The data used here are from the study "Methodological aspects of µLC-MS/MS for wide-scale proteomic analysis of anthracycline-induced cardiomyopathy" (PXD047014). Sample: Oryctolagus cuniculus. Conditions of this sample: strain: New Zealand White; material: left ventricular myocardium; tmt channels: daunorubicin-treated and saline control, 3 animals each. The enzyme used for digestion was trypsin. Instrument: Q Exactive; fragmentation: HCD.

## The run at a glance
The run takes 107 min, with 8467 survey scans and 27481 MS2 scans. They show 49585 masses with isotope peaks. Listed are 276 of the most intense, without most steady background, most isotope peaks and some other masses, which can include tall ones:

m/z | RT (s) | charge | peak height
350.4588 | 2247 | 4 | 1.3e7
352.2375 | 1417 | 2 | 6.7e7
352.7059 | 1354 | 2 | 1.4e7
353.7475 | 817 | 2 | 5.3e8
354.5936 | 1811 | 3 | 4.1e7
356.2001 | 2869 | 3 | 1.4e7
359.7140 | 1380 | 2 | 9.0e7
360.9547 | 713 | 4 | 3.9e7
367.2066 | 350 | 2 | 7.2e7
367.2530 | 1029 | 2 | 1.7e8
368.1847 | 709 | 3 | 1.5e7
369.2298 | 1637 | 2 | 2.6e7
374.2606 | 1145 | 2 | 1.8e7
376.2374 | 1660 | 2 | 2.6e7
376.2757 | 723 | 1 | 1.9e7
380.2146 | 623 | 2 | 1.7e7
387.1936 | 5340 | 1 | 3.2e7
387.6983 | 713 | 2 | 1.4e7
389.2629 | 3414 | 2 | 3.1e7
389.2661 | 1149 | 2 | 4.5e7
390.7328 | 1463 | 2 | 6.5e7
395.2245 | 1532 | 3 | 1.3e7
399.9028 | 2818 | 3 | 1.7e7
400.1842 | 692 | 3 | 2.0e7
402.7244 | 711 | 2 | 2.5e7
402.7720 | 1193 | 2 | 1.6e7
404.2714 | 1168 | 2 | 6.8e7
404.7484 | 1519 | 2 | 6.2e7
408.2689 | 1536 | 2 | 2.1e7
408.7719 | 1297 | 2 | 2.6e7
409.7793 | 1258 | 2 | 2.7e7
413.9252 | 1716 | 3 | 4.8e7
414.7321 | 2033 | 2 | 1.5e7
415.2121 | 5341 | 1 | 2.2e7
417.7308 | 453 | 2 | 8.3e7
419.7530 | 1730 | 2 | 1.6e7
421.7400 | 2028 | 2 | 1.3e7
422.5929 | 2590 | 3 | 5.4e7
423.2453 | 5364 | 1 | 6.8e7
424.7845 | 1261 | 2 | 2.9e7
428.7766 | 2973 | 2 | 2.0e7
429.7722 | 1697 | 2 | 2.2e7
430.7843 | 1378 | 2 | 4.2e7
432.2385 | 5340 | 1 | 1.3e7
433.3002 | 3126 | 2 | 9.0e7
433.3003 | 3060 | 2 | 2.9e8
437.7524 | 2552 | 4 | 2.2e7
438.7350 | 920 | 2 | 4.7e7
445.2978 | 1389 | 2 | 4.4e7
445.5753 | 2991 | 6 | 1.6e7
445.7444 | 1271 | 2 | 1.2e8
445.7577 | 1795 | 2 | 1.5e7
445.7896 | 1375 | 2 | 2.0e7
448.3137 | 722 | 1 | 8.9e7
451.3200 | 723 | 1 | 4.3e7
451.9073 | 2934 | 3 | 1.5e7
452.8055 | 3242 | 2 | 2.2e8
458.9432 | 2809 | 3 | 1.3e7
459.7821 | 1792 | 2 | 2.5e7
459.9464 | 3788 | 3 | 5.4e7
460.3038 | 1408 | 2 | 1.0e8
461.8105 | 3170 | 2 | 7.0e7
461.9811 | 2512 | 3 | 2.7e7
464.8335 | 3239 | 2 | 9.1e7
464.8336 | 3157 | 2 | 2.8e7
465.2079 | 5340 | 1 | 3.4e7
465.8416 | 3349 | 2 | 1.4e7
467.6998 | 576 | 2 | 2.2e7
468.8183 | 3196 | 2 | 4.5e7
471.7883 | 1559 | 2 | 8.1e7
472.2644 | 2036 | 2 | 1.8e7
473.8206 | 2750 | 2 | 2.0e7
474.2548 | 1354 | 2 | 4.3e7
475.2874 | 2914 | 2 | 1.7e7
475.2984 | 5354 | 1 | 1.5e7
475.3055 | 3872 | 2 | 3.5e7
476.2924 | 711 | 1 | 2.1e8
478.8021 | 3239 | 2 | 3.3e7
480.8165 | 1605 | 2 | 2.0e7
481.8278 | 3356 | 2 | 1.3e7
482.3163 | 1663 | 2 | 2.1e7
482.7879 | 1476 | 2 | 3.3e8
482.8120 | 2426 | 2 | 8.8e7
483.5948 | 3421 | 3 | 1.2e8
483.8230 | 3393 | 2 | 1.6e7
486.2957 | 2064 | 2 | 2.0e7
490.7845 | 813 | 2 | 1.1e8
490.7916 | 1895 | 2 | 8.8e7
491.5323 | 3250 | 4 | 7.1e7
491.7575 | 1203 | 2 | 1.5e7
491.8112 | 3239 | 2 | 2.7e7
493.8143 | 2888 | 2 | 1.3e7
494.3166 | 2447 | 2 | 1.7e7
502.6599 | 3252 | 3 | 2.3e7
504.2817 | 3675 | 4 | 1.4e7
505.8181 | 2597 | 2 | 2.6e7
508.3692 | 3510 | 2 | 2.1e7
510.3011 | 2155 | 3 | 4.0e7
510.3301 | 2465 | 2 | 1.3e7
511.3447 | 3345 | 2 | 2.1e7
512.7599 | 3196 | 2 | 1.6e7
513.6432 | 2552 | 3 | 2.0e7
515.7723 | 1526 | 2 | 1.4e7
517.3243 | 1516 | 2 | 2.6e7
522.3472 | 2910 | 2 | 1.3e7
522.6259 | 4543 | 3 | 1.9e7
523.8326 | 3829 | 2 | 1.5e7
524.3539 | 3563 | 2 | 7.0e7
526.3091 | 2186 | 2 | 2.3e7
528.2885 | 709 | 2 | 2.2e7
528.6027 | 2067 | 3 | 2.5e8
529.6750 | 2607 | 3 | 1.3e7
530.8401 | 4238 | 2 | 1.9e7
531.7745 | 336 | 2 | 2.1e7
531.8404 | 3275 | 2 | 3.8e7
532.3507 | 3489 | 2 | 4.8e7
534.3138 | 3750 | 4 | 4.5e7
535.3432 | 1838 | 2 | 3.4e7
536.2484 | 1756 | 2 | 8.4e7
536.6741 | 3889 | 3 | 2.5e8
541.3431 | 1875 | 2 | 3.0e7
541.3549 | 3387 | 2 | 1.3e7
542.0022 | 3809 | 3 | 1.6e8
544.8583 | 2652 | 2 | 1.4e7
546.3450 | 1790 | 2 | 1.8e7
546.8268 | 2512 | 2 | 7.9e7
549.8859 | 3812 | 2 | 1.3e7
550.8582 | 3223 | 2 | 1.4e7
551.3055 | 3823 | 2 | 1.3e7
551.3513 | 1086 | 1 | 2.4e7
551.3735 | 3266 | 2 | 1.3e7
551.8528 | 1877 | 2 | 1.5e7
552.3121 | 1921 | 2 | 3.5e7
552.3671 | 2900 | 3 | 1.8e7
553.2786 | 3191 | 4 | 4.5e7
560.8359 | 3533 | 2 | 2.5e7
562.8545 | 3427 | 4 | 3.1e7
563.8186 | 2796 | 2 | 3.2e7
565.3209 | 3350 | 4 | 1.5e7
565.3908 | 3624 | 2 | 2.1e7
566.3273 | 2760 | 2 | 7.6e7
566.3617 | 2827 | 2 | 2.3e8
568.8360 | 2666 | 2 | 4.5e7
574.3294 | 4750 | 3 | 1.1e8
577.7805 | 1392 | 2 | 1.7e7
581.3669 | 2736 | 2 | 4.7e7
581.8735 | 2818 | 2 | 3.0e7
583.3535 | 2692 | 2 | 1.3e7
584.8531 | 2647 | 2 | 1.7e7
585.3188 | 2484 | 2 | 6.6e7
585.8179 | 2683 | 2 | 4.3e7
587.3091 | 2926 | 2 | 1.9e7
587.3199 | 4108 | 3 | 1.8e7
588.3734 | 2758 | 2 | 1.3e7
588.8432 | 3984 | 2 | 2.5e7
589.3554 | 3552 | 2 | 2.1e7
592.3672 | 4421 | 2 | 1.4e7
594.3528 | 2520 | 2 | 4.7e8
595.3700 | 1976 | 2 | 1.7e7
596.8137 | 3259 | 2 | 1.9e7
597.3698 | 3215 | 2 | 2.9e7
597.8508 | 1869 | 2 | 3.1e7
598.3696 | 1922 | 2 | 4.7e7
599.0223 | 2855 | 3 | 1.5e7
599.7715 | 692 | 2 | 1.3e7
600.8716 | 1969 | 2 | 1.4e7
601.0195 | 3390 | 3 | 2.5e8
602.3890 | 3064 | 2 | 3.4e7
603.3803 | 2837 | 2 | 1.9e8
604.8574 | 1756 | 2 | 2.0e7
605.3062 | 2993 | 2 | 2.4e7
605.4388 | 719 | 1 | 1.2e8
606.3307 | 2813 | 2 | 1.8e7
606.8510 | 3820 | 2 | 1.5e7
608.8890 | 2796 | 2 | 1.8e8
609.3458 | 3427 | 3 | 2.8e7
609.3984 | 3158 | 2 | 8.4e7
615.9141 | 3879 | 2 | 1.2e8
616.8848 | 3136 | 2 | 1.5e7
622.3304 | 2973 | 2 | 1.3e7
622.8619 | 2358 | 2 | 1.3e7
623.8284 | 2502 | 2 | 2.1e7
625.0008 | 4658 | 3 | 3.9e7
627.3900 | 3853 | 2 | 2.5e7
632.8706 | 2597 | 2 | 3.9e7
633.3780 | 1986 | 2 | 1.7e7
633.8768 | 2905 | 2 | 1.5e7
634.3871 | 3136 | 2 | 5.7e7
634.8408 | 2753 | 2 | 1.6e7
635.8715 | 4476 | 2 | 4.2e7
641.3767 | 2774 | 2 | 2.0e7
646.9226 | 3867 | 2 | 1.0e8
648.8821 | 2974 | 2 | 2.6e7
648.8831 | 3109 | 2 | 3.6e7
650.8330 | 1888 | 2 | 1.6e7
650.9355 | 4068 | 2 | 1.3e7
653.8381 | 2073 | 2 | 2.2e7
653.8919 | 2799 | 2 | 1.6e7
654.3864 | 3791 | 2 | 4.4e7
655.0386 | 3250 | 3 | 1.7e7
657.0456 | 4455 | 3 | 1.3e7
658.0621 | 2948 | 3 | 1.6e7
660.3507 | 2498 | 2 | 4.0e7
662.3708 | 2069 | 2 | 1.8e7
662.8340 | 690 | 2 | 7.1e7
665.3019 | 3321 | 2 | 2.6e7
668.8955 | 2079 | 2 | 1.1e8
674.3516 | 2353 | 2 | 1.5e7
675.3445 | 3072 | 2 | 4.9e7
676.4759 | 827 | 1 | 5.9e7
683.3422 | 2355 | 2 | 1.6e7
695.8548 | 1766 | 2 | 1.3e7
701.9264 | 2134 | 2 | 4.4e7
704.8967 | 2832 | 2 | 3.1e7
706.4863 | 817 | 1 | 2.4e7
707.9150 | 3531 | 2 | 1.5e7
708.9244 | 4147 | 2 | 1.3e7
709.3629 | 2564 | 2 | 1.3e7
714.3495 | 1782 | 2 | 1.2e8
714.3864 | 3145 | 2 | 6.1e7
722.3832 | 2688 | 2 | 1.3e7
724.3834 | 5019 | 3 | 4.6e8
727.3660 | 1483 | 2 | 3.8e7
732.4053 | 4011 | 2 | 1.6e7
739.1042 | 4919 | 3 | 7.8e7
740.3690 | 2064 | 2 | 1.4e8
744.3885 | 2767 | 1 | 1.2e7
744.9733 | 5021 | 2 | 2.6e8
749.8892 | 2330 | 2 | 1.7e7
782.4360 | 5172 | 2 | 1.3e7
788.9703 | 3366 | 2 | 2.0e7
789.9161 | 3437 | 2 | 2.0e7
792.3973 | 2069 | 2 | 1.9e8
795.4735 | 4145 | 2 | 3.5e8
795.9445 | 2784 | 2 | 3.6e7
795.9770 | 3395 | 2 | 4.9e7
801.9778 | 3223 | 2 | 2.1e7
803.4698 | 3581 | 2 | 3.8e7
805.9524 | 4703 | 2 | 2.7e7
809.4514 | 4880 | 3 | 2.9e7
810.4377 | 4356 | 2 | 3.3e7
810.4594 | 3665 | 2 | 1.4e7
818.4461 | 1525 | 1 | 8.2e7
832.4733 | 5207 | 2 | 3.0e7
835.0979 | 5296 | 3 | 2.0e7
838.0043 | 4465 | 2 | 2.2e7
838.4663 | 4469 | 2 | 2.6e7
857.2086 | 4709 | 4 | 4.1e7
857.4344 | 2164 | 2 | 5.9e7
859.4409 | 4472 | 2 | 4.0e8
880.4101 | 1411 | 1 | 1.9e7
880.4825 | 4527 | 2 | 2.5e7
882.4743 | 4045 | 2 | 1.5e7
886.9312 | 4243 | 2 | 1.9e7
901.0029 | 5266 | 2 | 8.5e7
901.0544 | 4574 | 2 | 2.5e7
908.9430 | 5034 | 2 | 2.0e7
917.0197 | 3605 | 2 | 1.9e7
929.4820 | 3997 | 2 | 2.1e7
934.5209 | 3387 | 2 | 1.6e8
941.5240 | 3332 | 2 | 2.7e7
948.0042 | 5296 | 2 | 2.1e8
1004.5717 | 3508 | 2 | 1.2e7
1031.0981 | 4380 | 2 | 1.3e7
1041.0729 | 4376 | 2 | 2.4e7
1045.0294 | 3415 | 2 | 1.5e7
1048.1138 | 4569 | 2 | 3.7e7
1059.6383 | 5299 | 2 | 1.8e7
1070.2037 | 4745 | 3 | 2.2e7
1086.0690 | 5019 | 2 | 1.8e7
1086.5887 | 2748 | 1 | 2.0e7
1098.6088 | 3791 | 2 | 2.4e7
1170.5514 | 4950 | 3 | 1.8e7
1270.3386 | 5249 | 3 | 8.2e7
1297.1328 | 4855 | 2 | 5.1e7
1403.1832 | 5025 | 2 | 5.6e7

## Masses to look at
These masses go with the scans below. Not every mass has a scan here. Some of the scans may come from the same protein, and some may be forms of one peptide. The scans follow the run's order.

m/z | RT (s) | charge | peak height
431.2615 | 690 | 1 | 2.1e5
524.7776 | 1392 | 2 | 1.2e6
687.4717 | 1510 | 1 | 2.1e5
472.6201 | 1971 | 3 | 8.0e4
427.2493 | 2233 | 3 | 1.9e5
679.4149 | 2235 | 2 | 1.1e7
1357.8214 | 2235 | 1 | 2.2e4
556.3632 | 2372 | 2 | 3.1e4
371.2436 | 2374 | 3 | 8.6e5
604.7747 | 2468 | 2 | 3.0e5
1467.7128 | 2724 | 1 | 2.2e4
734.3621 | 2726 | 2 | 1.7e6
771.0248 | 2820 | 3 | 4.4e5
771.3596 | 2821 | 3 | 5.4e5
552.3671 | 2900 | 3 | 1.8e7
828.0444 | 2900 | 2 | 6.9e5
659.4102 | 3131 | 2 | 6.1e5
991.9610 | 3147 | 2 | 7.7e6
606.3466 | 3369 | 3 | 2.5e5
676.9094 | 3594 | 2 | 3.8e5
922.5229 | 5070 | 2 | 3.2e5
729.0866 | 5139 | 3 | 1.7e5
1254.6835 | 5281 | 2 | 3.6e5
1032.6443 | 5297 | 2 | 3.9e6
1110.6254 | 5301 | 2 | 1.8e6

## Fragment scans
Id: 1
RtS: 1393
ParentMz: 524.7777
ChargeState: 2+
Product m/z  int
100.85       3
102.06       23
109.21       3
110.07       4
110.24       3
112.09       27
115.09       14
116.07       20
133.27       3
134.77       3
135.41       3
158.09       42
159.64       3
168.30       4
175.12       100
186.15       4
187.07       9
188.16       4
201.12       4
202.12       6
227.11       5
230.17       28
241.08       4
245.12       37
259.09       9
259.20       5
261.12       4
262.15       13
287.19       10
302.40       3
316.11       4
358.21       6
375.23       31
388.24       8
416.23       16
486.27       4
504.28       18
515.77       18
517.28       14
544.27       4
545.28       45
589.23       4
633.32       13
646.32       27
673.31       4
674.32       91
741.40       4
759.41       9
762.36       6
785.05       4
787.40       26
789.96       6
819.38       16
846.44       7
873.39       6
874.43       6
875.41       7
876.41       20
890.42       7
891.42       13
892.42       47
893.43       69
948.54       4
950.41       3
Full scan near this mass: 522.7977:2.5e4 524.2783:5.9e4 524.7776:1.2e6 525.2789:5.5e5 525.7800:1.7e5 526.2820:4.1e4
Identified fragments: 175.12 (y_1); 262.15 (y_2); 375.23 (y_3); 504.28 (y_4); 633.32 (y_5); 762.36 (y_6); 287.19 (b_1); 416.23 (b_2); 545.28 (b_3); 674.32 (b_4); 787.40 (b_5); 158.09 (y_1-NH3); 245.12 (y_2-NH3); 358.21 (y_3-NH3); 486.27 (y_4-H2O); 259.20 (a_1); 388.24 (a_2); 517.28 (a_3); 646.32 (a_4); 759.41 (a_5); 515.77 (precursor-H2O^2); 201.12 (int(LS)); 241.08 (int(EE-H2O)); 259.09 (int(EE)); 102.06 (E immonium); 112.09 (R-NH3 immonium); 230.17 (intact tag)
Proposed peptide: [+229.1629]-GEEELSR
Conf.: firm
From: Intercellular adhesion molecule 1 (ICAM1, U3KPG6)

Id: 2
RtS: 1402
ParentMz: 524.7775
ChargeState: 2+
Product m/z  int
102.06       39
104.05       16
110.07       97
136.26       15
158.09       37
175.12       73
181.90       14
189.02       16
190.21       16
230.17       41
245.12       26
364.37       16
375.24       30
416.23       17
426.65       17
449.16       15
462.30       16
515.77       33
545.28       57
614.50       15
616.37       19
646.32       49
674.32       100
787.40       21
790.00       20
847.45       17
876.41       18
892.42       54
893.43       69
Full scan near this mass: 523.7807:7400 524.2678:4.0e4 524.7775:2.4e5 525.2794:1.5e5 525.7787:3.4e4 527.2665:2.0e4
The same precursor as scan 1 and at about the same time. Recurring here: that scan's b_2, b_3, b_4, b_5, y_1 and y_3.
Identified fragments: 175.12 (y_1); 375.24 (y_3); 416.23 (b_2); 545.28 (b_3); 674.32 (b_4); 787.40 (b_5); 158.09 (y_1-NH3); 245.12 (y_2-NH3); 646.32 (a_4); 515.77 (precursor-H2O^2); 102.06 (E immonium); 230.17 (intact tag)
Proposed peptide: [+229.1629]-GEEELSR
Conf.: good
From: Intercellular adhesion molecule 1 (ICAM1, U3KPG6)

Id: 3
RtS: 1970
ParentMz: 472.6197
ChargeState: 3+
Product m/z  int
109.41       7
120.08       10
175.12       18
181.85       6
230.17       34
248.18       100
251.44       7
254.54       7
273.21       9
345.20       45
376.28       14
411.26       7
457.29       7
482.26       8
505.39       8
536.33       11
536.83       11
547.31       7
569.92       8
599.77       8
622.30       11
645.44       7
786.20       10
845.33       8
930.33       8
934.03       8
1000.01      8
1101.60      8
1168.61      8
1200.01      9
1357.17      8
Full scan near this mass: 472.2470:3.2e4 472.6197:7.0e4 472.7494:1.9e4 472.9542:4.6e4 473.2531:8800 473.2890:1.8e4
Identified fragments: none made
Proposed peptide: no peptide assigned

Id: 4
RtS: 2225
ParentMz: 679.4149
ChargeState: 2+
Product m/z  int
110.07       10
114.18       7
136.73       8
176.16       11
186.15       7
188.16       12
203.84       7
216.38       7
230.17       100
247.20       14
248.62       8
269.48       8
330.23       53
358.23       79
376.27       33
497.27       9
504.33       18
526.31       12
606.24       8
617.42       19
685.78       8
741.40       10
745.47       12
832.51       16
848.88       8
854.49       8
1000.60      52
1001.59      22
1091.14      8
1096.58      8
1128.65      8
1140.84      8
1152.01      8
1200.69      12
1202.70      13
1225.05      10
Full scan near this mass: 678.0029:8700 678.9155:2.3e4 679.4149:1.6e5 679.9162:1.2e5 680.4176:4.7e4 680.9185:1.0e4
Identified fragments: 376.27 (y_1); 504.33 (y_2); 617.42 (y_3); 745.47 (y_4); 832.51 (y_5); 1000.60 (y_7); 358.23 (b_1); 526.31 (b_3); 741.40 (b_5); 854.49 (b_6); 330.23 (a_1); 497.27 (int(PASQL)); 230.17 (intact tag)
Proposed peptide: [+229.1629]-QPASQLQK[+229.1629]
Conf.: firm
From: MICOS complex subunit MIC60 (IMMT, G1SYR9)

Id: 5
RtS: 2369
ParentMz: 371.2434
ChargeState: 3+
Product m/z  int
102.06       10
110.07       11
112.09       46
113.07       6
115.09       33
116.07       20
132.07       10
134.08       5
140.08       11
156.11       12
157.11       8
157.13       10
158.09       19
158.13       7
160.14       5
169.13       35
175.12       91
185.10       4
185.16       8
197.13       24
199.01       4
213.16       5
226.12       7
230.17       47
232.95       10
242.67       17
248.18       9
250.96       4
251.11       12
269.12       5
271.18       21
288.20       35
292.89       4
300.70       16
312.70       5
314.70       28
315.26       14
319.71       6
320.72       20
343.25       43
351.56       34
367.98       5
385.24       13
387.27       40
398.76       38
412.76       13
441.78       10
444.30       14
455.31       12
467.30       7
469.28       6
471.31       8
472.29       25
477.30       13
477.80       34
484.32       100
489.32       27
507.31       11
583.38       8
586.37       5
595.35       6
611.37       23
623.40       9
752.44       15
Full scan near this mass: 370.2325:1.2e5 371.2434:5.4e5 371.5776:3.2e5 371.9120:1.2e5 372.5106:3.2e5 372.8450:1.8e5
Identified fragments: 175.12 (y_1); 288.20 (y_2); 387.27 (y_3); 484.32 (y_4); 242.67 (y_4^2); 320.72 (y_5^2); 385.24 (y_6^2); 343.25 (b_1); 472.29 (b_2); 314.70 (b_3^2); 412.76 (b_5^2); 157.11 (y_1-H2O); 158.09 (y_1-NH3); 271.18 (y_2-NH3); 467.30 (y_4-NH3); 623.40 (y_5-NH3); 752.44 (y_6-NH3); 611.37 (b_3-NH3); 315.26 (a_1); 444.30 (a_2); 169.13 (int(PV-CO)); 185.16 (int(VI-CO)); 197.13 (int(PV)); 213.16 (int(VI)); 102.06 (E immonium); 112.09 (R-NH3 immonium); 230.17 (intact tag)
Proposed peptide: [+229.1629]-LERPVIR
Conf.: firm
From: Amine oxidase (MAOB, A0A5F9CSX3)

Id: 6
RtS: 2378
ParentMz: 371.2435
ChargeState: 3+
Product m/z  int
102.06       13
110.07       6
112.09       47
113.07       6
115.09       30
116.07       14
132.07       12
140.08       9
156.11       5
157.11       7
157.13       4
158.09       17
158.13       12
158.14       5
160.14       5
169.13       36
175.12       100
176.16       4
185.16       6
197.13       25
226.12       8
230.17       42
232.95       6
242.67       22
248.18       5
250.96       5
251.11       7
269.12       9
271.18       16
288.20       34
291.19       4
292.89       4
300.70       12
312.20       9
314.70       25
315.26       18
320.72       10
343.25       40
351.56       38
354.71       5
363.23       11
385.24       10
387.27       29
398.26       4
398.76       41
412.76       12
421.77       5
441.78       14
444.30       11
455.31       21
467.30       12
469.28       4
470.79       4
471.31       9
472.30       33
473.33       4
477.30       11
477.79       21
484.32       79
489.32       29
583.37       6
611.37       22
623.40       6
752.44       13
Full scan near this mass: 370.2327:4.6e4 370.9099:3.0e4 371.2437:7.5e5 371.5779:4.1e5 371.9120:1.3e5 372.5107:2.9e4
Same precursor as scan 5 and at about the same time. Recurring here: scan 5's b_5^2, y_1, y_2, y_3, y_4, y_4^2, y_5^2 and y_6^2.
Identified fragments: 175.12 (y_1); 288.20 (y_2); 387.27 (y_3); 484.32 (y_4); 242.67 (y_4^2); 320.72 (y_5^2); 385.24 (y_6^2); 343.25 (b_1); 472.30 (b_2); 314.70 (b_3^2); 363.23 (b_4^2); 412.76 (b_5^2); 157.11 (y_1-H2O); 158.09 (y_1-NH3); 271.18 (y_2-NH3); 467.30 (y_4-NH3); 623.40 (y_5-NH3); 312.20 (y_5-NH3^2); 752.44 (y_6-NH3); 611.37 (b_3-NH3); 354.71 (b_4-NH3^2); 315.26 (a_1); 444.30 (a_2); 169.13 (int(PV-CO)); 197.13 (int(PV)); 102.06 (E immonium); 112.09 (R-NH3 immonium); 230.17 (intact tag)
Proposed peptide: [+229.1629]-LERPVIR
Conf.: firm
From: Amine oxidase (MAOB, A0A5F9CSX3)

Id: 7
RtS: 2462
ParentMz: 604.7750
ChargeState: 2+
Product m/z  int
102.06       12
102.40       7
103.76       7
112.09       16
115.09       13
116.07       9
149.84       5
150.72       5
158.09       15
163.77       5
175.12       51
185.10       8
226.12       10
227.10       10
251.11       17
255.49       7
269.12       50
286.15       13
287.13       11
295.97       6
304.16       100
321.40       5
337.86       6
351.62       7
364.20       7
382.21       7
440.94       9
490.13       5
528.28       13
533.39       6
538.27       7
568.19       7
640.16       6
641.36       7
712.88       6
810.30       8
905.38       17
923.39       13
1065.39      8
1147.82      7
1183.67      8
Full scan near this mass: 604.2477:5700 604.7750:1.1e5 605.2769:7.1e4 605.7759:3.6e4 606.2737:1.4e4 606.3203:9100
Identified fragments: 175.12 (y_1); 304.16 (y_2); 568.19 (y_4); 810.30 (y_6); 923.39 (y_7); 286.15 (b_2); 528.28 (b_4); 641.36 (b_5); 905.38 (b_7); 158.09 (y_1-NH3); 287.13 (y_2-NH3); 269.12 (b_2-NH3); 382.21 (b_3-NH3); 102.06 (a_1); 112.09 (R-NH3 immonium)
Proposed peptide: ERLELC[+45.9877]DER
Conf.: firm
From: 5-cytosine rRNA methyltransferase NSUN4 (NSUN4, A0A5F9DVR6)

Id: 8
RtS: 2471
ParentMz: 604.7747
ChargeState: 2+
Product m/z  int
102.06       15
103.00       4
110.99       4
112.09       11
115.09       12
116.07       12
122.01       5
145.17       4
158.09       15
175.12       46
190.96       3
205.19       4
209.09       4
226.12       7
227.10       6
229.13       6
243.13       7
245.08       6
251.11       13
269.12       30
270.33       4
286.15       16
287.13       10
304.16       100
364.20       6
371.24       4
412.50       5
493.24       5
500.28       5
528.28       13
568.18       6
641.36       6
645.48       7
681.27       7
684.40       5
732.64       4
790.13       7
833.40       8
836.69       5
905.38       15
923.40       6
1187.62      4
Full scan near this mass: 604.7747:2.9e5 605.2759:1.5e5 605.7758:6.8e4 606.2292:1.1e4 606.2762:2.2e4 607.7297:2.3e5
Same precursor as scan 7 and at about the same time. Shared peaks include that scan's b_2, b_4, b_5, b_7, y_1, y_2, y_4 and y_7.
Identified fragments: 175.12 (y_1); 304.16 (y_2); 568.18 (y_4); 681.27 (y_5); 923.40 (y_7); 286.15 (b_2); 528.28 (b_4); 641.36 (b_5); 905.38 (b_7); 158.09 (y_1-NH3); 287.13 (y_2-NH3); 269.12 (b_2-NH3); 102.06 (a_1); 371.24 (a_3); 500.28 (a_4); 243.13 (int(LE)); 245.08 (int(DE)); 112.09 (R-NH3 immonium)
Proposed peptide: ERLELC[+45.9877]DER
Conf.: firm
From: 5-cytosine rRNA methyltransferase NSUN4 (NSUN4, A0A5F9DVR6)

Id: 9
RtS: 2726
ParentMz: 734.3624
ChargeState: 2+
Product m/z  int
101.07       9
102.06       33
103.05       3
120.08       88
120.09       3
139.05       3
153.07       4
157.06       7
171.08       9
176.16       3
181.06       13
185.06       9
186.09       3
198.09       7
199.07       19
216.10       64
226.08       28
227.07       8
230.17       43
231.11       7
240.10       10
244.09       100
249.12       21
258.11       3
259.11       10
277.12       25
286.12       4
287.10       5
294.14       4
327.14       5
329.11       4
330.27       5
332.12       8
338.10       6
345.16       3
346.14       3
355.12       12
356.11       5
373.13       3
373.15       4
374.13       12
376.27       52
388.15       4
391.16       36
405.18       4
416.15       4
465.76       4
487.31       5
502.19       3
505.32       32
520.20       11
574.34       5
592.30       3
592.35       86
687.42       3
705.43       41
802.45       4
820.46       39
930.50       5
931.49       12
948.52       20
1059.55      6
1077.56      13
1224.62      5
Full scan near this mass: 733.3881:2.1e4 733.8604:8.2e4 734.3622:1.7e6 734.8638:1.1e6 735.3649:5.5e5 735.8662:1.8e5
Identified fragments: 376.27 (y_1); 505.32 (y_2); 592.35 (y_3); 705.43 (y_4); 820.46 (y_5); 948.52 (y_6); 1077.56 (y_7); 1224.62 (y_8); 244.09 (b_2); 391.16 (b_3); 520.20 (b_4); 487.31 (y_2-H2O); 574.34 (y_3-H2O); 687.42 (y_4-H2O); 802.45 (y_5-H2O); 930.50 (y_6-H2O); 931.49 (y_6-NH3); 465.76 (y_6-H2O^2); 1059.55 (y_7-H2O); 226.08 (b_2-H2O); 227.07 (b_2-NH3); 373.15 (b_3-H2O); 374.13 (b_3-NH3); 502.19 (b_4-H2O); 216.10 (a_2); 240.10 (int(EQ-H2O)); 249.12 (int(EF-CO)); 258.11 (int(EQ)); 259.11 (int(EF-H2O)); 277.12 (int(EF)); 355.12 (int(EQD-H2O)); 373.13 (int(EQD)); 405.18 (int(FEQ)); 101.07 (Q immonium); 102.06 (E immonium); 120.08 (F immonium); 230.17 (intact tag)
Proposed peptide: NEFEQDLSEK[+229.1629]
Conf.: firm
From: MICOS complex subunit MIC60 (IMMT, G1SYR9)

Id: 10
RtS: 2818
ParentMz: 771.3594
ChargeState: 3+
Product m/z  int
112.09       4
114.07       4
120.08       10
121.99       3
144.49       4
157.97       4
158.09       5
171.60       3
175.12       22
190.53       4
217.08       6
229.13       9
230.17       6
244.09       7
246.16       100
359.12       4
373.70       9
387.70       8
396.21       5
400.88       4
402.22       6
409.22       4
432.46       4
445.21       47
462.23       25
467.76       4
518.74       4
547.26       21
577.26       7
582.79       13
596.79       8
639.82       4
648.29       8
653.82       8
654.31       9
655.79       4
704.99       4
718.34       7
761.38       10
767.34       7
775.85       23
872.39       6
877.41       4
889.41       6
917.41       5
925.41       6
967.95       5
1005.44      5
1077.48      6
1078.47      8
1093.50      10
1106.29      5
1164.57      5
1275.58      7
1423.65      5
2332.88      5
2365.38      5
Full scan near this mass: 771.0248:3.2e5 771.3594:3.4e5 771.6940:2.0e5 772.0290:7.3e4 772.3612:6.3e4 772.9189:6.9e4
Identified fragments: 175.12 (y_1); 246.16 (y_2); 462.23 (y_4); 577.26 (y_5); 648.29 (y_6); 761.38 (y_7); 1005.44 (y_9); 1275.58 (y_12); 402.22 (b_2); 387.70 (b_5^2); 889.41 (b_6); 445.21 (b_6^2); 518.74 (b_7^2); 1093.50 (b_8); 547.26 (b_8^2); 596.79 (b_9^2); 653.82 (b_10^2); 718.34 (b_11^2); 775.85 (b_12^2); 925.41 (b_15^2); 158.09 (y_1-NH3); 229.13 (y_2-NH3); 872.39 (b_6-NH3); 767.34 (b_12-NH3^2); 217.08 (int(SE)); 244.09 (int(NE)); 359.12 (int(NED)); 112.09 (R-NH3 immonium); 120.08 (F immonium); 230.17 (intact tag)
Proposed peptide: [+229.1629]-GDRSEDFGVNEDLADTDAR via the M+1 peak
Conf.: firm
From: Annexin A1 (ANXA1, P51662)

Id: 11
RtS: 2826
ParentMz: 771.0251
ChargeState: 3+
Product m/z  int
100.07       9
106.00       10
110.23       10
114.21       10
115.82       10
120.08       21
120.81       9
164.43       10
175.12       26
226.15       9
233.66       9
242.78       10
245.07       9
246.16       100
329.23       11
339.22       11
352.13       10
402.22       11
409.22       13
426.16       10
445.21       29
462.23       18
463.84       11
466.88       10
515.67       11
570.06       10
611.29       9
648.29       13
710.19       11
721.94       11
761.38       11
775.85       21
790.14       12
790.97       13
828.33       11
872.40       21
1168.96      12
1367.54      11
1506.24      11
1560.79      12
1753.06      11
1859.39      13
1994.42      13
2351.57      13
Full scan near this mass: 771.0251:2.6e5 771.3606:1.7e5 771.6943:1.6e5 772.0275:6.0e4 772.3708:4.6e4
Identified fragments: 175.12 (y_1); 246.16 (y_2); 462.23 (y_4); 648.29 (y_6); 761.38 (y_7); 402.22 (b_2); 445.21 (b_6^2); 775.85 (b_12^2); 872.40 (b_6-NH3); 120.08 (F immonium)
Proposed peptide: [+229.1629]-GDRSEDFGVNEDLADTDAR
Conf.: good
From: Annexin A1 (ANXA1, P51662)

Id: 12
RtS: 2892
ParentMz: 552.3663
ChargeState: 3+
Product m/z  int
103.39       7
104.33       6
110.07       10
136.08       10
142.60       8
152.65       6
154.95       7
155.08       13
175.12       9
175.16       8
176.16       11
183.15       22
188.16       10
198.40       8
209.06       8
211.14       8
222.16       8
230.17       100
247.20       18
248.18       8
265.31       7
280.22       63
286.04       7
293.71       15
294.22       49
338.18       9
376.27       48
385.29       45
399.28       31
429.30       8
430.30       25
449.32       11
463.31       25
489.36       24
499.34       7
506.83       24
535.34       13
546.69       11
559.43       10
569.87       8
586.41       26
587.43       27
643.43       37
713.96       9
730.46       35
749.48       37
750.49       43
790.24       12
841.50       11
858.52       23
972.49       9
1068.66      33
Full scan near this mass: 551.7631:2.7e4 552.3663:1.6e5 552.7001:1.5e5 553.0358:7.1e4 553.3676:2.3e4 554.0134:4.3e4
Identified fragments: 376.27 (y_1); 489.36 (y_2); 586.41 (y_3); 293.71 (y_3^2); 643.43 (y_4); 730.46 (y_5); 858.52 (y_6); 1068.66 (y_8); 587.43 (b_1); 294.22 (b_1^2); 399.28 (b_3^2); 463.31 (b_4^2); 506.83 (b_5^2); 535.34 (b_6^2); 841.50 (y_6-NH3); 559.43 (a_1); 546.69 (precursor-NH3^3); 155.08 (int(GP)); 183.15 (int(PI-CO)); 211.14 (int(PI)); 230.17 (intact tag)
Proposed peptide: [+229.1629]-K[+229.1629]PIQSGPLK[+229.1629]
Conf.: firm
From: MICOS complex subunit MIC60 (IMMT, G1SYR9)

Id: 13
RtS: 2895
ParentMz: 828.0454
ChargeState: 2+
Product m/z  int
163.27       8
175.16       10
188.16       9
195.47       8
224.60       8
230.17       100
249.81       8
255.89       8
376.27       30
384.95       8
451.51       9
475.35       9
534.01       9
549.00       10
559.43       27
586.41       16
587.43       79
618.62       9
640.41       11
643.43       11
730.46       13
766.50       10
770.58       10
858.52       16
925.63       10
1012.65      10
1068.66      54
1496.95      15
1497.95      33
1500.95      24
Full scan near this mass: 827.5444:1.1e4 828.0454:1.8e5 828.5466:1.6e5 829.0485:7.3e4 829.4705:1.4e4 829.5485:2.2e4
Same neutral mass as scan 12, in a different charge state and at about the same time. Shared peaks include scan 12's b_1, y_1, y_3, y_4, y_5, y_6 and y_8.
Identified fragments: 376.27 (y_1); 586.41 (y_3); 643.43 (y_4); 730.46 (y_5); 858.52 (y_6); 1068.66 (y_8); 587.43 (b_1); 925.63 (b_4); 1012.65 (b_5); 640.41 (b_8^2); 559.43 (a_1); 230.17 (intact tag)
Proposed peptide: [+229.1629]-K[+229.1629]PIQSGPLK[+229.1629]
Conf.: firm
From: MICOS complex subunit MIC60 (IMMT, G1SYR9)

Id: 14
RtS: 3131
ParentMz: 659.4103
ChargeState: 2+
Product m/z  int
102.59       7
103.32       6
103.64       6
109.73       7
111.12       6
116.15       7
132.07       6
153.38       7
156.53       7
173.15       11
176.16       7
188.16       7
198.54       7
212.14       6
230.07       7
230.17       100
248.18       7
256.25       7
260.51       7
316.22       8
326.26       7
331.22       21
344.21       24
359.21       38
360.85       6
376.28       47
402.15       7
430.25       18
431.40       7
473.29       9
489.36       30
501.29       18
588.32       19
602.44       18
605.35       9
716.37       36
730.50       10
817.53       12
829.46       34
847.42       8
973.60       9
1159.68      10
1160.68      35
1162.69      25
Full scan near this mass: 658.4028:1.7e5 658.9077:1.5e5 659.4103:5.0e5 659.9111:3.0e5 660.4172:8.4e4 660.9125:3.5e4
Identified fragments: 376.28 (y_1); 489.36 (y_2); 602.44 (y_3); 730.50 (y_4); 817.53 (y_5); 359.21 (b_1); 430.25 (b_2); 501.29 (b_3); 588.32 (b_4); 716.37 (b_5); 829.46 (b_6); 331.22 (a_1); 473.29 (a_3); 230.17 (intact tag)
Proposed peptide: [+229.1629]-EAASQLLK[+229.1629]
Conf.: firm
From: Niban apoptosis regulator 1 (NIBAN1, A0A5F9DAQ2)

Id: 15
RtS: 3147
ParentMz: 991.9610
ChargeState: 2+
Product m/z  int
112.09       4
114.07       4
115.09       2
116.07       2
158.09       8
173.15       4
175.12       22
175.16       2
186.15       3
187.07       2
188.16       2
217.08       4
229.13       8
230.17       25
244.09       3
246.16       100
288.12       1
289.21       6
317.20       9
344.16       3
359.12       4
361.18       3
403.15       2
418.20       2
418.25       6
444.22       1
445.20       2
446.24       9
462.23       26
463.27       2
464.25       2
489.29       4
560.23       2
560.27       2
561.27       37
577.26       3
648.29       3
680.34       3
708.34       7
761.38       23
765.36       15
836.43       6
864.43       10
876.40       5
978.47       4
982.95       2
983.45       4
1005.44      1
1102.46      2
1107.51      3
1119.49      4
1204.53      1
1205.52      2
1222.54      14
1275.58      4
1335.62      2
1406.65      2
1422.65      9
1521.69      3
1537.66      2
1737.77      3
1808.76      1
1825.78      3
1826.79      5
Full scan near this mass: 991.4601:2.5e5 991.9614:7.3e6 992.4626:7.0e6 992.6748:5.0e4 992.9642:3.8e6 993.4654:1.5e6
Compared with scan 11, the neutral mass is about 328.15 Da lighter. Shared peaks include scan 11's y_1, y_2, y_4, y_6 and y_7.
Identified fragments: 175.12 (y_1); 246.16 (y_2); 361.18 (y_3); 462.23 (y_4); 577.26 (y_5); 648.29 (y_6); 761.38 (y_7); 876.40 (y_8); 1005.44 (y_9); 1119.49 (y_10); 1275.58 (y_12); 1422.65 (y_13); 1537.66 (y_14); 317.20 (b_1); 446.24 (b_2); 561.27 (b_3); 708.34 (b_4); 765.36 (b_5); 864.43 (b_6); 978.47 (b_7); 1107.51 (b_8); 1222.54 (b_9); 1335.62 (b_10); 1406.65 (b_11); 1521.69 (b_12); 1737.77 (b_14); 158.09 (y_1-NH3); 229.13 (y_2-NH3); 344.16 (y_3-NH3); 444.22 (y_4-H2O); 445.20 (y_4-NH3); 560.23 (y_5-NH3); 1102.46 (y_10-NH3); 1204.53 (b_9-H2O); 1205.52 (b_9-NH3); 289.21 (a_1); 418.25 (a_2); 680.34 (a_4); 836.43 (a_6); 982.95 (precursor-H2O^2); 983.45 (precursor-NH3^2); 187.07 (int(AD)); 217.08 (int(DT)); 244.09 (int(NE)); 288.12 (int(ADT)); 359.12 (int(NED)); 403.15 (int(ADTD)); 112.09 (R-NH3 immonium); 230.17 (intact tag)
Proposed peptide: [+229.1629]-SEDFGVNEDLADTDAR
Conf.: firm
From: Annexin A1 (ANXA1, P51662)

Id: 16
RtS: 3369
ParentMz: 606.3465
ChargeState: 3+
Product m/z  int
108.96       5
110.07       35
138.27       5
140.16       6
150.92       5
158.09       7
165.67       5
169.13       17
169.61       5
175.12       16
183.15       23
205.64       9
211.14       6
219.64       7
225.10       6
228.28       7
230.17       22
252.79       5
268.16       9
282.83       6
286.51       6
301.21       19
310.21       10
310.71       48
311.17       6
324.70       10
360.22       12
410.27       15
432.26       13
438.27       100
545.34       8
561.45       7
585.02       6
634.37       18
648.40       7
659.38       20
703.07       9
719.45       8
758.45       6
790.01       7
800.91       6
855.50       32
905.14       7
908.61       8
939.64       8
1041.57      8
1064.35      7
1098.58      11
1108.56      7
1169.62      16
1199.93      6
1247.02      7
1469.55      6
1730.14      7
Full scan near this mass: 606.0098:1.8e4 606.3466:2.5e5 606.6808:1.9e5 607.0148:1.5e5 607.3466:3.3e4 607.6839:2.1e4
Identified fragments: 175.12 (y_1); 432.26 (y_4); 545.34 (y_5); 659.38 (y_6); 758.45 (y_7); 855.50 (y_8); 1041.57 (y_10); 1098.58 (y_11); 1169.62 (y_12); 301.21 (b_1); 438.27 (b_2); 219.64 (b_2^2); 268.16 (b_3^2); 648.40 (b_4); 324.70 (b_4^2); 360.22 (b_5^2); 158.09 (y_1-NH3); 410.27 (a_2); 183.15 (int(PL-CO)); 211.14 (int(PL)); 311.17 (int(PVN)); 110.07 (H immonium); 230.17 (intact tag)
Proposed peptide: [+229.1629]-AHPLAGGEPVNLGSLR
Conf.: firm
From: Glutathione peroxidase (GPX1, G1SPZ7)

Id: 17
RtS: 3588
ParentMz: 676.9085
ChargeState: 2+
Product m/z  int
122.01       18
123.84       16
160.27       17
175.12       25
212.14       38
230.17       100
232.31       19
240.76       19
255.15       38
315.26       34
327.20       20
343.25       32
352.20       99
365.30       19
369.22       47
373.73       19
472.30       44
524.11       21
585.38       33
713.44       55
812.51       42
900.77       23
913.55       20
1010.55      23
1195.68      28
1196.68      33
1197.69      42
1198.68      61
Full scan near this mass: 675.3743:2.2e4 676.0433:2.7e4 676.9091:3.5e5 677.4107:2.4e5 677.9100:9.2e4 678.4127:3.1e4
Identified fragments: 175.12 (y_1); 369.22 (y_3); 343.25 (b_1); 472.30 (b_2); 585.38 (b_3); 713.44 (b_4); 812.51 (b_5); 913.55 (b_6); 255.15 (y_2-NH3); 352.20 (y_3-NH3); 315.26 (a_1); 230.17 (intact tag)
Proposed peptide: [+229.1629]-LELQVTAPPR
Conf.: firm
From: Phospholipid transfer protein (PLTP, G1SDZ3)

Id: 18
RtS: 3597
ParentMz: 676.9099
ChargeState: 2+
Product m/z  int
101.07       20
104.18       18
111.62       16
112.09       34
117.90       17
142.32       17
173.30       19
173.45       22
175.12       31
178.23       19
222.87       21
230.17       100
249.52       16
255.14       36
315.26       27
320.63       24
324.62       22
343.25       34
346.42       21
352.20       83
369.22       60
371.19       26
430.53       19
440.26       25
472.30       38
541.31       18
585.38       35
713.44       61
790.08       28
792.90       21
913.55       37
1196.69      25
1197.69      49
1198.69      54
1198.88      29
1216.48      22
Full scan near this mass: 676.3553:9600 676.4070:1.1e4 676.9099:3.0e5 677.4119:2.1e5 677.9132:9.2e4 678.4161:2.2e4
The same precursor as scan 17 and at about the same time. Shared peaks include scan 17's b_1, b_2, b_3, b_4, b_6, y_1 and y_3.
Identified fragments: 175.12 (y_1); 369.22 (y_3); 440.26 (y_4); 541.31 (y_5); 343.25 (b_1); 472.30 (b_2); 585.38 (b_3); 713.44 (b_4); 913.55 (b_6); 255.14 (y_2-NH3); 352.20 (y_3-NH3); 315.26 (a_1); 371.19 (int(ELQ)); 101.07 (Q immonium); 112.09 (R-NH3 immonium); 230.17 (intact tag)
Proposed peptide: [+229.1629]-LELQVTAPPR
Conf.: firm
From: Phospholipid transfer protein (PLTP, G1SDZ3)

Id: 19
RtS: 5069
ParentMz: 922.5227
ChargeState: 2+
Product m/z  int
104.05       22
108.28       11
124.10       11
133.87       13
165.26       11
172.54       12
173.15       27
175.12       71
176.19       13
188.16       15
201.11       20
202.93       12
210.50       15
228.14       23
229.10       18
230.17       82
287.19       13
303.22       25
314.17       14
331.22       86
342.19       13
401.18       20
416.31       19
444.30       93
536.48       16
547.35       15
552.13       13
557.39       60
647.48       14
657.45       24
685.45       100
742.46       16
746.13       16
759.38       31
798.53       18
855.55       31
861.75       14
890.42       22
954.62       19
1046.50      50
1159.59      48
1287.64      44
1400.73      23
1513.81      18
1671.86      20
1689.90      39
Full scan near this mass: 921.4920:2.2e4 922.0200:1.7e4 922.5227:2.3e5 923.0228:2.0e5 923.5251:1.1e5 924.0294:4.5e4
Identified fragments: 175.12 (y_1); 759.38 (y_6); 890.42 (y_7); 1046.50 (y_9); 1159.59 (y_10); 1287.64 (y_11); 1400.73 (y_12); 1513.81 (y_13); 331.22 (b_1); 444.30 (b_2); 557.39 (b_3); 685.45 (b_4); 798.53 (b_5); 855.55 (b_6); 954.62 (b_7); 401.18 (y_3-NH3); 303.22 (a_1); 416.31 (a_2); 657.45 (a_4); 201.11 (int(MP-CO)); 229.10 (int(MP)); 104.05 (M immonium); 230.17 (intact tag)
Proposed peptide: [+229.1629]-TLLQIGVMPMLNER
Conf.: firm
From: Phospholipid transfer protein (PLTP, G1SDZ3)

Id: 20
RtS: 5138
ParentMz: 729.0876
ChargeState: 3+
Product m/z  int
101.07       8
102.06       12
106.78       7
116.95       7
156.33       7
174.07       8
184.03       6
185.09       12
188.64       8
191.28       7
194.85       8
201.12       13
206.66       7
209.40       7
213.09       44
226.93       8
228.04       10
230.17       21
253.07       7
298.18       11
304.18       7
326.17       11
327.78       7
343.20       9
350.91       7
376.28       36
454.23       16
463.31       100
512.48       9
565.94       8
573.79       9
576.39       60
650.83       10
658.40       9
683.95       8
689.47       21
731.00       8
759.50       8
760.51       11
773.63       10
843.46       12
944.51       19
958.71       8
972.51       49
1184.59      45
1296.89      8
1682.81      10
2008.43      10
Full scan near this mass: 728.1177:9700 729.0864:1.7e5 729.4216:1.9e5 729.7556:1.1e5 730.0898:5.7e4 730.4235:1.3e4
Identified fragments: 376.28 (y_1); 463.31 (y_2); 576.39 (y_3); 689.47 (y_4); 760.51 (y_5); 304.18 (b_2); 843.46 (b_7); 972.51 (b_8); 1184.59 (b_10); 944.51 (a_8); 185.09 (int(PD-CO)); 201.12 (int(LS)); 213.09 (int(PD)); 326.17 (int(PDI)); 454.23 (int(PDIQ)); 101.07 (Q immonium); 102.06 (E immonium); 230.17 (intact tag)
Proposed peptide: RFPTIDIEPDIQALLSK[+229.1629]
Conf.: firm
From: Glutathione peroxidase (GPX1, G1SPZ7)

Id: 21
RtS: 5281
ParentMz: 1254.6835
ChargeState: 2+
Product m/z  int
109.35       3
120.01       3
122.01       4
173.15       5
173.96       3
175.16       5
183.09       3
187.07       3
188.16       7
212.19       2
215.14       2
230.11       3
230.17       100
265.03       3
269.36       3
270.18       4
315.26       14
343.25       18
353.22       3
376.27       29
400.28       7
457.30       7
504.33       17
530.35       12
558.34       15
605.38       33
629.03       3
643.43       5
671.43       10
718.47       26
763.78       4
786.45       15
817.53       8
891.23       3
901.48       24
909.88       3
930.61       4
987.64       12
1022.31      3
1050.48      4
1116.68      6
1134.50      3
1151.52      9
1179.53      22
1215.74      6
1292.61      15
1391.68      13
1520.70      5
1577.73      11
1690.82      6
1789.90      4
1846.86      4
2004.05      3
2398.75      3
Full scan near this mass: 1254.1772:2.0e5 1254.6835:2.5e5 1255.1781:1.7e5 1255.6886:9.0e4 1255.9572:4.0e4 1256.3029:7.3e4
Identified fragments: 376.27 (y_1); 504.33 (y_2); 605.38 (y_3); 718.47 (y_4); 817.53 (y_5); 930.61 (y_6); 987.64 (y_7); 1116.68 (y_8); 1215.74 (y_9); 343.25 (b_1); 400.28 (b_2); 457.30 (b_3); 558.34 (b_4); 671.43 (b_5); 786.45 (b_6); 901.48 (b_7); 1050.48 (b_8); 1179.53 (b_9); 1292.61 (b_10); 1391.68 (b_11); 1520.70 (b_12); 1577.73 (b_13); 1690.82 (b_14); 1789.90 (b_15); 2004.05 (b_17); 315.26 (a_1); 530.35 (a_4); 643.43 (a_5); 1151.52 (a_9); 187.07 (int(EG)); 215.14 (int(TI)); 230.11 (int(TQ)); 265.03 (int(DC[+45.9877])); 270.18 (int(GLV)); 230.17 (intact tag)
Proposed peptide: [+229.1629]-LGGTIDDC[+45.9877]ELVEGLVLTQK[+229.1629] via the M+1 peak
Conf.: firm
From: T-complex protein 1 subunit delta (CCT4, A0A5F9C3D7)

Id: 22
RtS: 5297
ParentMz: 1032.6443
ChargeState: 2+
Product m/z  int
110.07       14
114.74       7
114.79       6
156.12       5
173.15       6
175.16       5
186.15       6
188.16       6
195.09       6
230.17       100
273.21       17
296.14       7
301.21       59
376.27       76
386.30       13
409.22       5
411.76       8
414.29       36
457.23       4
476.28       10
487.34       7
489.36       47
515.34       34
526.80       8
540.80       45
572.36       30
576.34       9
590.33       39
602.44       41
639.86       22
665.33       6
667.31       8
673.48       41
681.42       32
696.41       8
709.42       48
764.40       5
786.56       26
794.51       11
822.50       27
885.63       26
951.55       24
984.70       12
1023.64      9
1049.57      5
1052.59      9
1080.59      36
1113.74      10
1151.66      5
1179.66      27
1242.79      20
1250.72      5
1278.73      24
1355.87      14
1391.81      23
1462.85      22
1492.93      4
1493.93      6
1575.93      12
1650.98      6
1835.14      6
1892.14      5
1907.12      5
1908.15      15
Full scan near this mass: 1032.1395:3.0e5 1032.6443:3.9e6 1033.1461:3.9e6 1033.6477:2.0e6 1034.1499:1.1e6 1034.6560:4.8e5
Identified fragments: 376.27 (y_1); 489.36 (y_2); 602.44 (y_3); 673.48 (y_4); 786.56 (y_5); 885.63 (y_6); 984.70 (y_7); 1113.74 (y_8); 1242.79 (y_9); 1355.87 (y_10); 1492.93 (y_11); 301.21 (b_1); 414.29 (b_2); 515.34 (b_3); 572.36 (b_4); 709.42 (b_5); 822.50 (b_6); 951.55 (b_7); 476.28 (b_7^2); 1080.59 (b_8); 540.80 (b_8^2); 1179.66 (b_9); 590.33 (b_9^2); 1278.73 (b_10); 639.86 (b_10^2); 1391.81 (b_11); 696.41 (b_11^2); 1462.85 (b_12); 1575.93 (b_13); 273.21 (a_1); 386.30 (a_2); 487.34 (a_3); 681.42 (a_5); 794.51 (a_6); 1052.59 (a_8); 1151.66 (a_9); 1023.64 (precursor-H2O^2); 195.09 (int(GH)); 296.14 (int(TGH)); 409.22 (int(LTGH)); 457.23 (int(EEVV)); 110.07 (H immonium); 230.17 (intact tag); 1493.93 (y_11 13C)
Proposed peptide: [+229.1629]-ALTGHLEEVVLALLK[+229.1629]
Conf.: firm
From: Annexin A1 (ANXA1, P51662)

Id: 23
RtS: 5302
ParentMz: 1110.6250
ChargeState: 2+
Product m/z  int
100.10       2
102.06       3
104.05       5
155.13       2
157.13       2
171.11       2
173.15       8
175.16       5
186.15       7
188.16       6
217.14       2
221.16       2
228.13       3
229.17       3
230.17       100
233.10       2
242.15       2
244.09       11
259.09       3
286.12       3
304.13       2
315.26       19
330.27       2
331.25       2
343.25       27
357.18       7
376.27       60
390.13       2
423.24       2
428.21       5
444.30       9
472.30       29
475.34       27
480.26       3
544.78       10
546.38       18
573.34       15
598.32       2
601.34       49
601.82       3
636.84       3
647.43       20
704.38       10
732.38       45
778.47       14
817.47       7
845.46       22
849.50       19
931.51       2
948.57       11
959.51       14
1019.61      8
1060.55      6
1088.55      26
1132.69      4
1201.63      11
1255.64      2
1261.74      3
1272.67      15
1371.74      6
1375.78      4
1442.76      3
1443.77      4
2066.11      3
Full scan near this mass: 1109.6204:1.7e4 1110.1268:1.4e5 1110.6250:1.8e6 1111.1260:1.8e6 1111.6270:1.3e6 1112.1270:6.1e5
Identified fragments: 376.27 (y_1); 475.34 (y_2); 546.38 (y_3); 647.43 (y_4); 778.47 (y_5); 849.50 (y_6); 948.57 (y_7); 1019.61 (y_8); 1132.69 (y_9); 1261.74 (y_10); 1375.78 (y_11); 343.25 (b_1); 472.30 (b_2); 601.34 (b_3); 732.38 (b_4); 845.46 (b_5); 959.51 (b_6); 1088.55 (b_7); 1201.63 (b_8); 1272.67 (b_9); 1371.74 (b_10); 1442.76 (b_11); 1255.64 (b_9-NH3); 315.26 (a_1); 444.30 (a_2); 573.34 (a_3); 704.38 (a_4); 817.47 (a_5); 931.51 (a_6); 1060.55 (a_7); 171.11 (int(AV)); 228.13 (int(IN)); 233.10 (int(MT)); 242.15 (int(AVA)); 244.09 (int(NE)); 259.09 (int(EE)); 286.12 (int(AMT-H2O)); 304.13 (int(AMT)); 357.18 (int(INE)); 390.13 (int(EEM)); 428.21 (int(NELA)); 102.06 (E immonium); 104.05 (M immonium); 230.17 (intact tag); 1443.77 (b_11 13C)
Proposed peptide: [+229.1629]-LEEMINELAVAMTAVK[+229.1629]
Conf.: firm
From: Transmembrane p24 trafficking protein 2 (G1SJR4)

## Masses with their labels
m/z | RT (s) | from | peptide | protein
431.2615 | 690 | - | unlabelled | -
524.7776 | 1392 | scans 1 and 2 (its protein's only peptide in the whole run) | [+229.1629]-GEEELSR | ICAM1 (rests on one peptide)
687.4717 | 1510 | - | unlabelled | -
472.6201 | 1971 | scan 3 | unlabelled | -
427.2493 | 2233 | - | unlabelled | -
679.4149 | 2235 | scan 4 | [+229.1629]-QPASQLQK[+229.1629] | IMMT
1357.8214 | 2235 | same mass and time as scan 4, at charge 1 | [+229.1629]-QPASQLQK[+229.1629] | IMMT
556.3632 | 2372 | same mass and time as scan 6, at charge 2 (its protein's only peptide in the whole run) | [+229.1629]-LERPVIR | MAOB (rests on one peptide)
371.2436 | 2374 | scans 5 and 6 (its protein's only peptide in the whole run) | [+229.1629]-LERPVIR | MAOB (rests on one peptide)
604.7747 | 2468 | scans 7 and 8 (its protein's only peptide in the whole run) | ERLELC[+45.9877]DER | NSUN4 (rests on one peptide)
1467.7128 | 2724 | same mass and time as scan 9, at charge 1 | NEFEQDLSEK[+229.1629] | IMMT
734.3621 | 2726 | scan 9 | NEFEQDLSEK[+229.1629] | IMMT
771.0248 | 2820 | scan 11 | [+229.1629]-GDRSEDFGVNEDLADTDAR | ANXA1
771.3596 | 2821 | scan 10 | [+229.1629]-GDRSEDFGVNEDLADTDAR via the M+1 peak | ANXA1
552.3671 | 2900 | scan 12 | [+229.1629]-K[+229.1629]PIQSGPLK[+229.1629] | IMMT
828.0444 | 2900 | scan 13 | [+229.1629]-K[+229.1629]PIQSGPLK[+229.1629] | IMMT
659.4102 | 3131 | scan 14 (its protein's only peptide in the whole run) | [+229.1629]-EAASQLLK[+229.1629] | NIBAN1 (rests on one peptide)
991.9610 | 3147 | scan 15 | [+229.1629]-SEDFGVNEDLADTDAR | ANXA1
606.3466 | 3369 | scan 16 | [+229.1629]-AHPLAGGEPVNLGSLR | GPX1
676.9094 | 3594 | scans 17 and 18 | [+229.1629]-LELQVTAPPR | PLTP
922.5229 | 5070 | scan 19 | [+229.1629]-TLLQIGVMPMLNER | PLTP
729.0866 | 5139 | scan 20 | RFPTIDIEPDIQALLSK[+229.1629] | GPX1
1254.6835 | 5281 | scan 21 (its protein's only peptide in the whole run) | [+229.1629]-LGGTIDDC[+45.9877]ELVEGLVLTQK[+229.1629] via the M+1 peak | CCT4 (rests on one peptide)
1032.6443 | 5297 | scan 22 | [+229.1629]-ALTGHLEEVVLALLK[+229.1629] | ANXA1
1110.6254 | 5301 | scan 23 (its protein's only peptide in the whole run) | [+229.1629]-LEEMINELAVAMTAVK[+229.1629] | Transmembrane p24 trafficking protein 2 (G1SJR4) (rests on one peptide)

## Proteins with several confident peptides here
- Scans 4, 9, 12 and 13: 3 peptides of MICOS complex subunit MIC60 (IMMT, G1SYR9). These scans cover residues 102-110, 123-130 and 507-516 of its 758 residues.
- Scans 10, 11, 15 and 22: 3 peptides of Annexin A1 (ANXA1, P51662). These scans cover residues 99-113 and 186-204 of its 346 residues.
- Scans 16 and 20: 2 peptides of Glutathione peroxidase (GPX1, G1SPZ7). These scans cover residues 18-33 and 179-195 of its 200 residues.
- Scans 17, 18 and 19: 2 peptides of Phospholipid transfer protein (PLTP, G1SDZ3). These scans cover residues 457-466 and 548-561 of its 636 residues.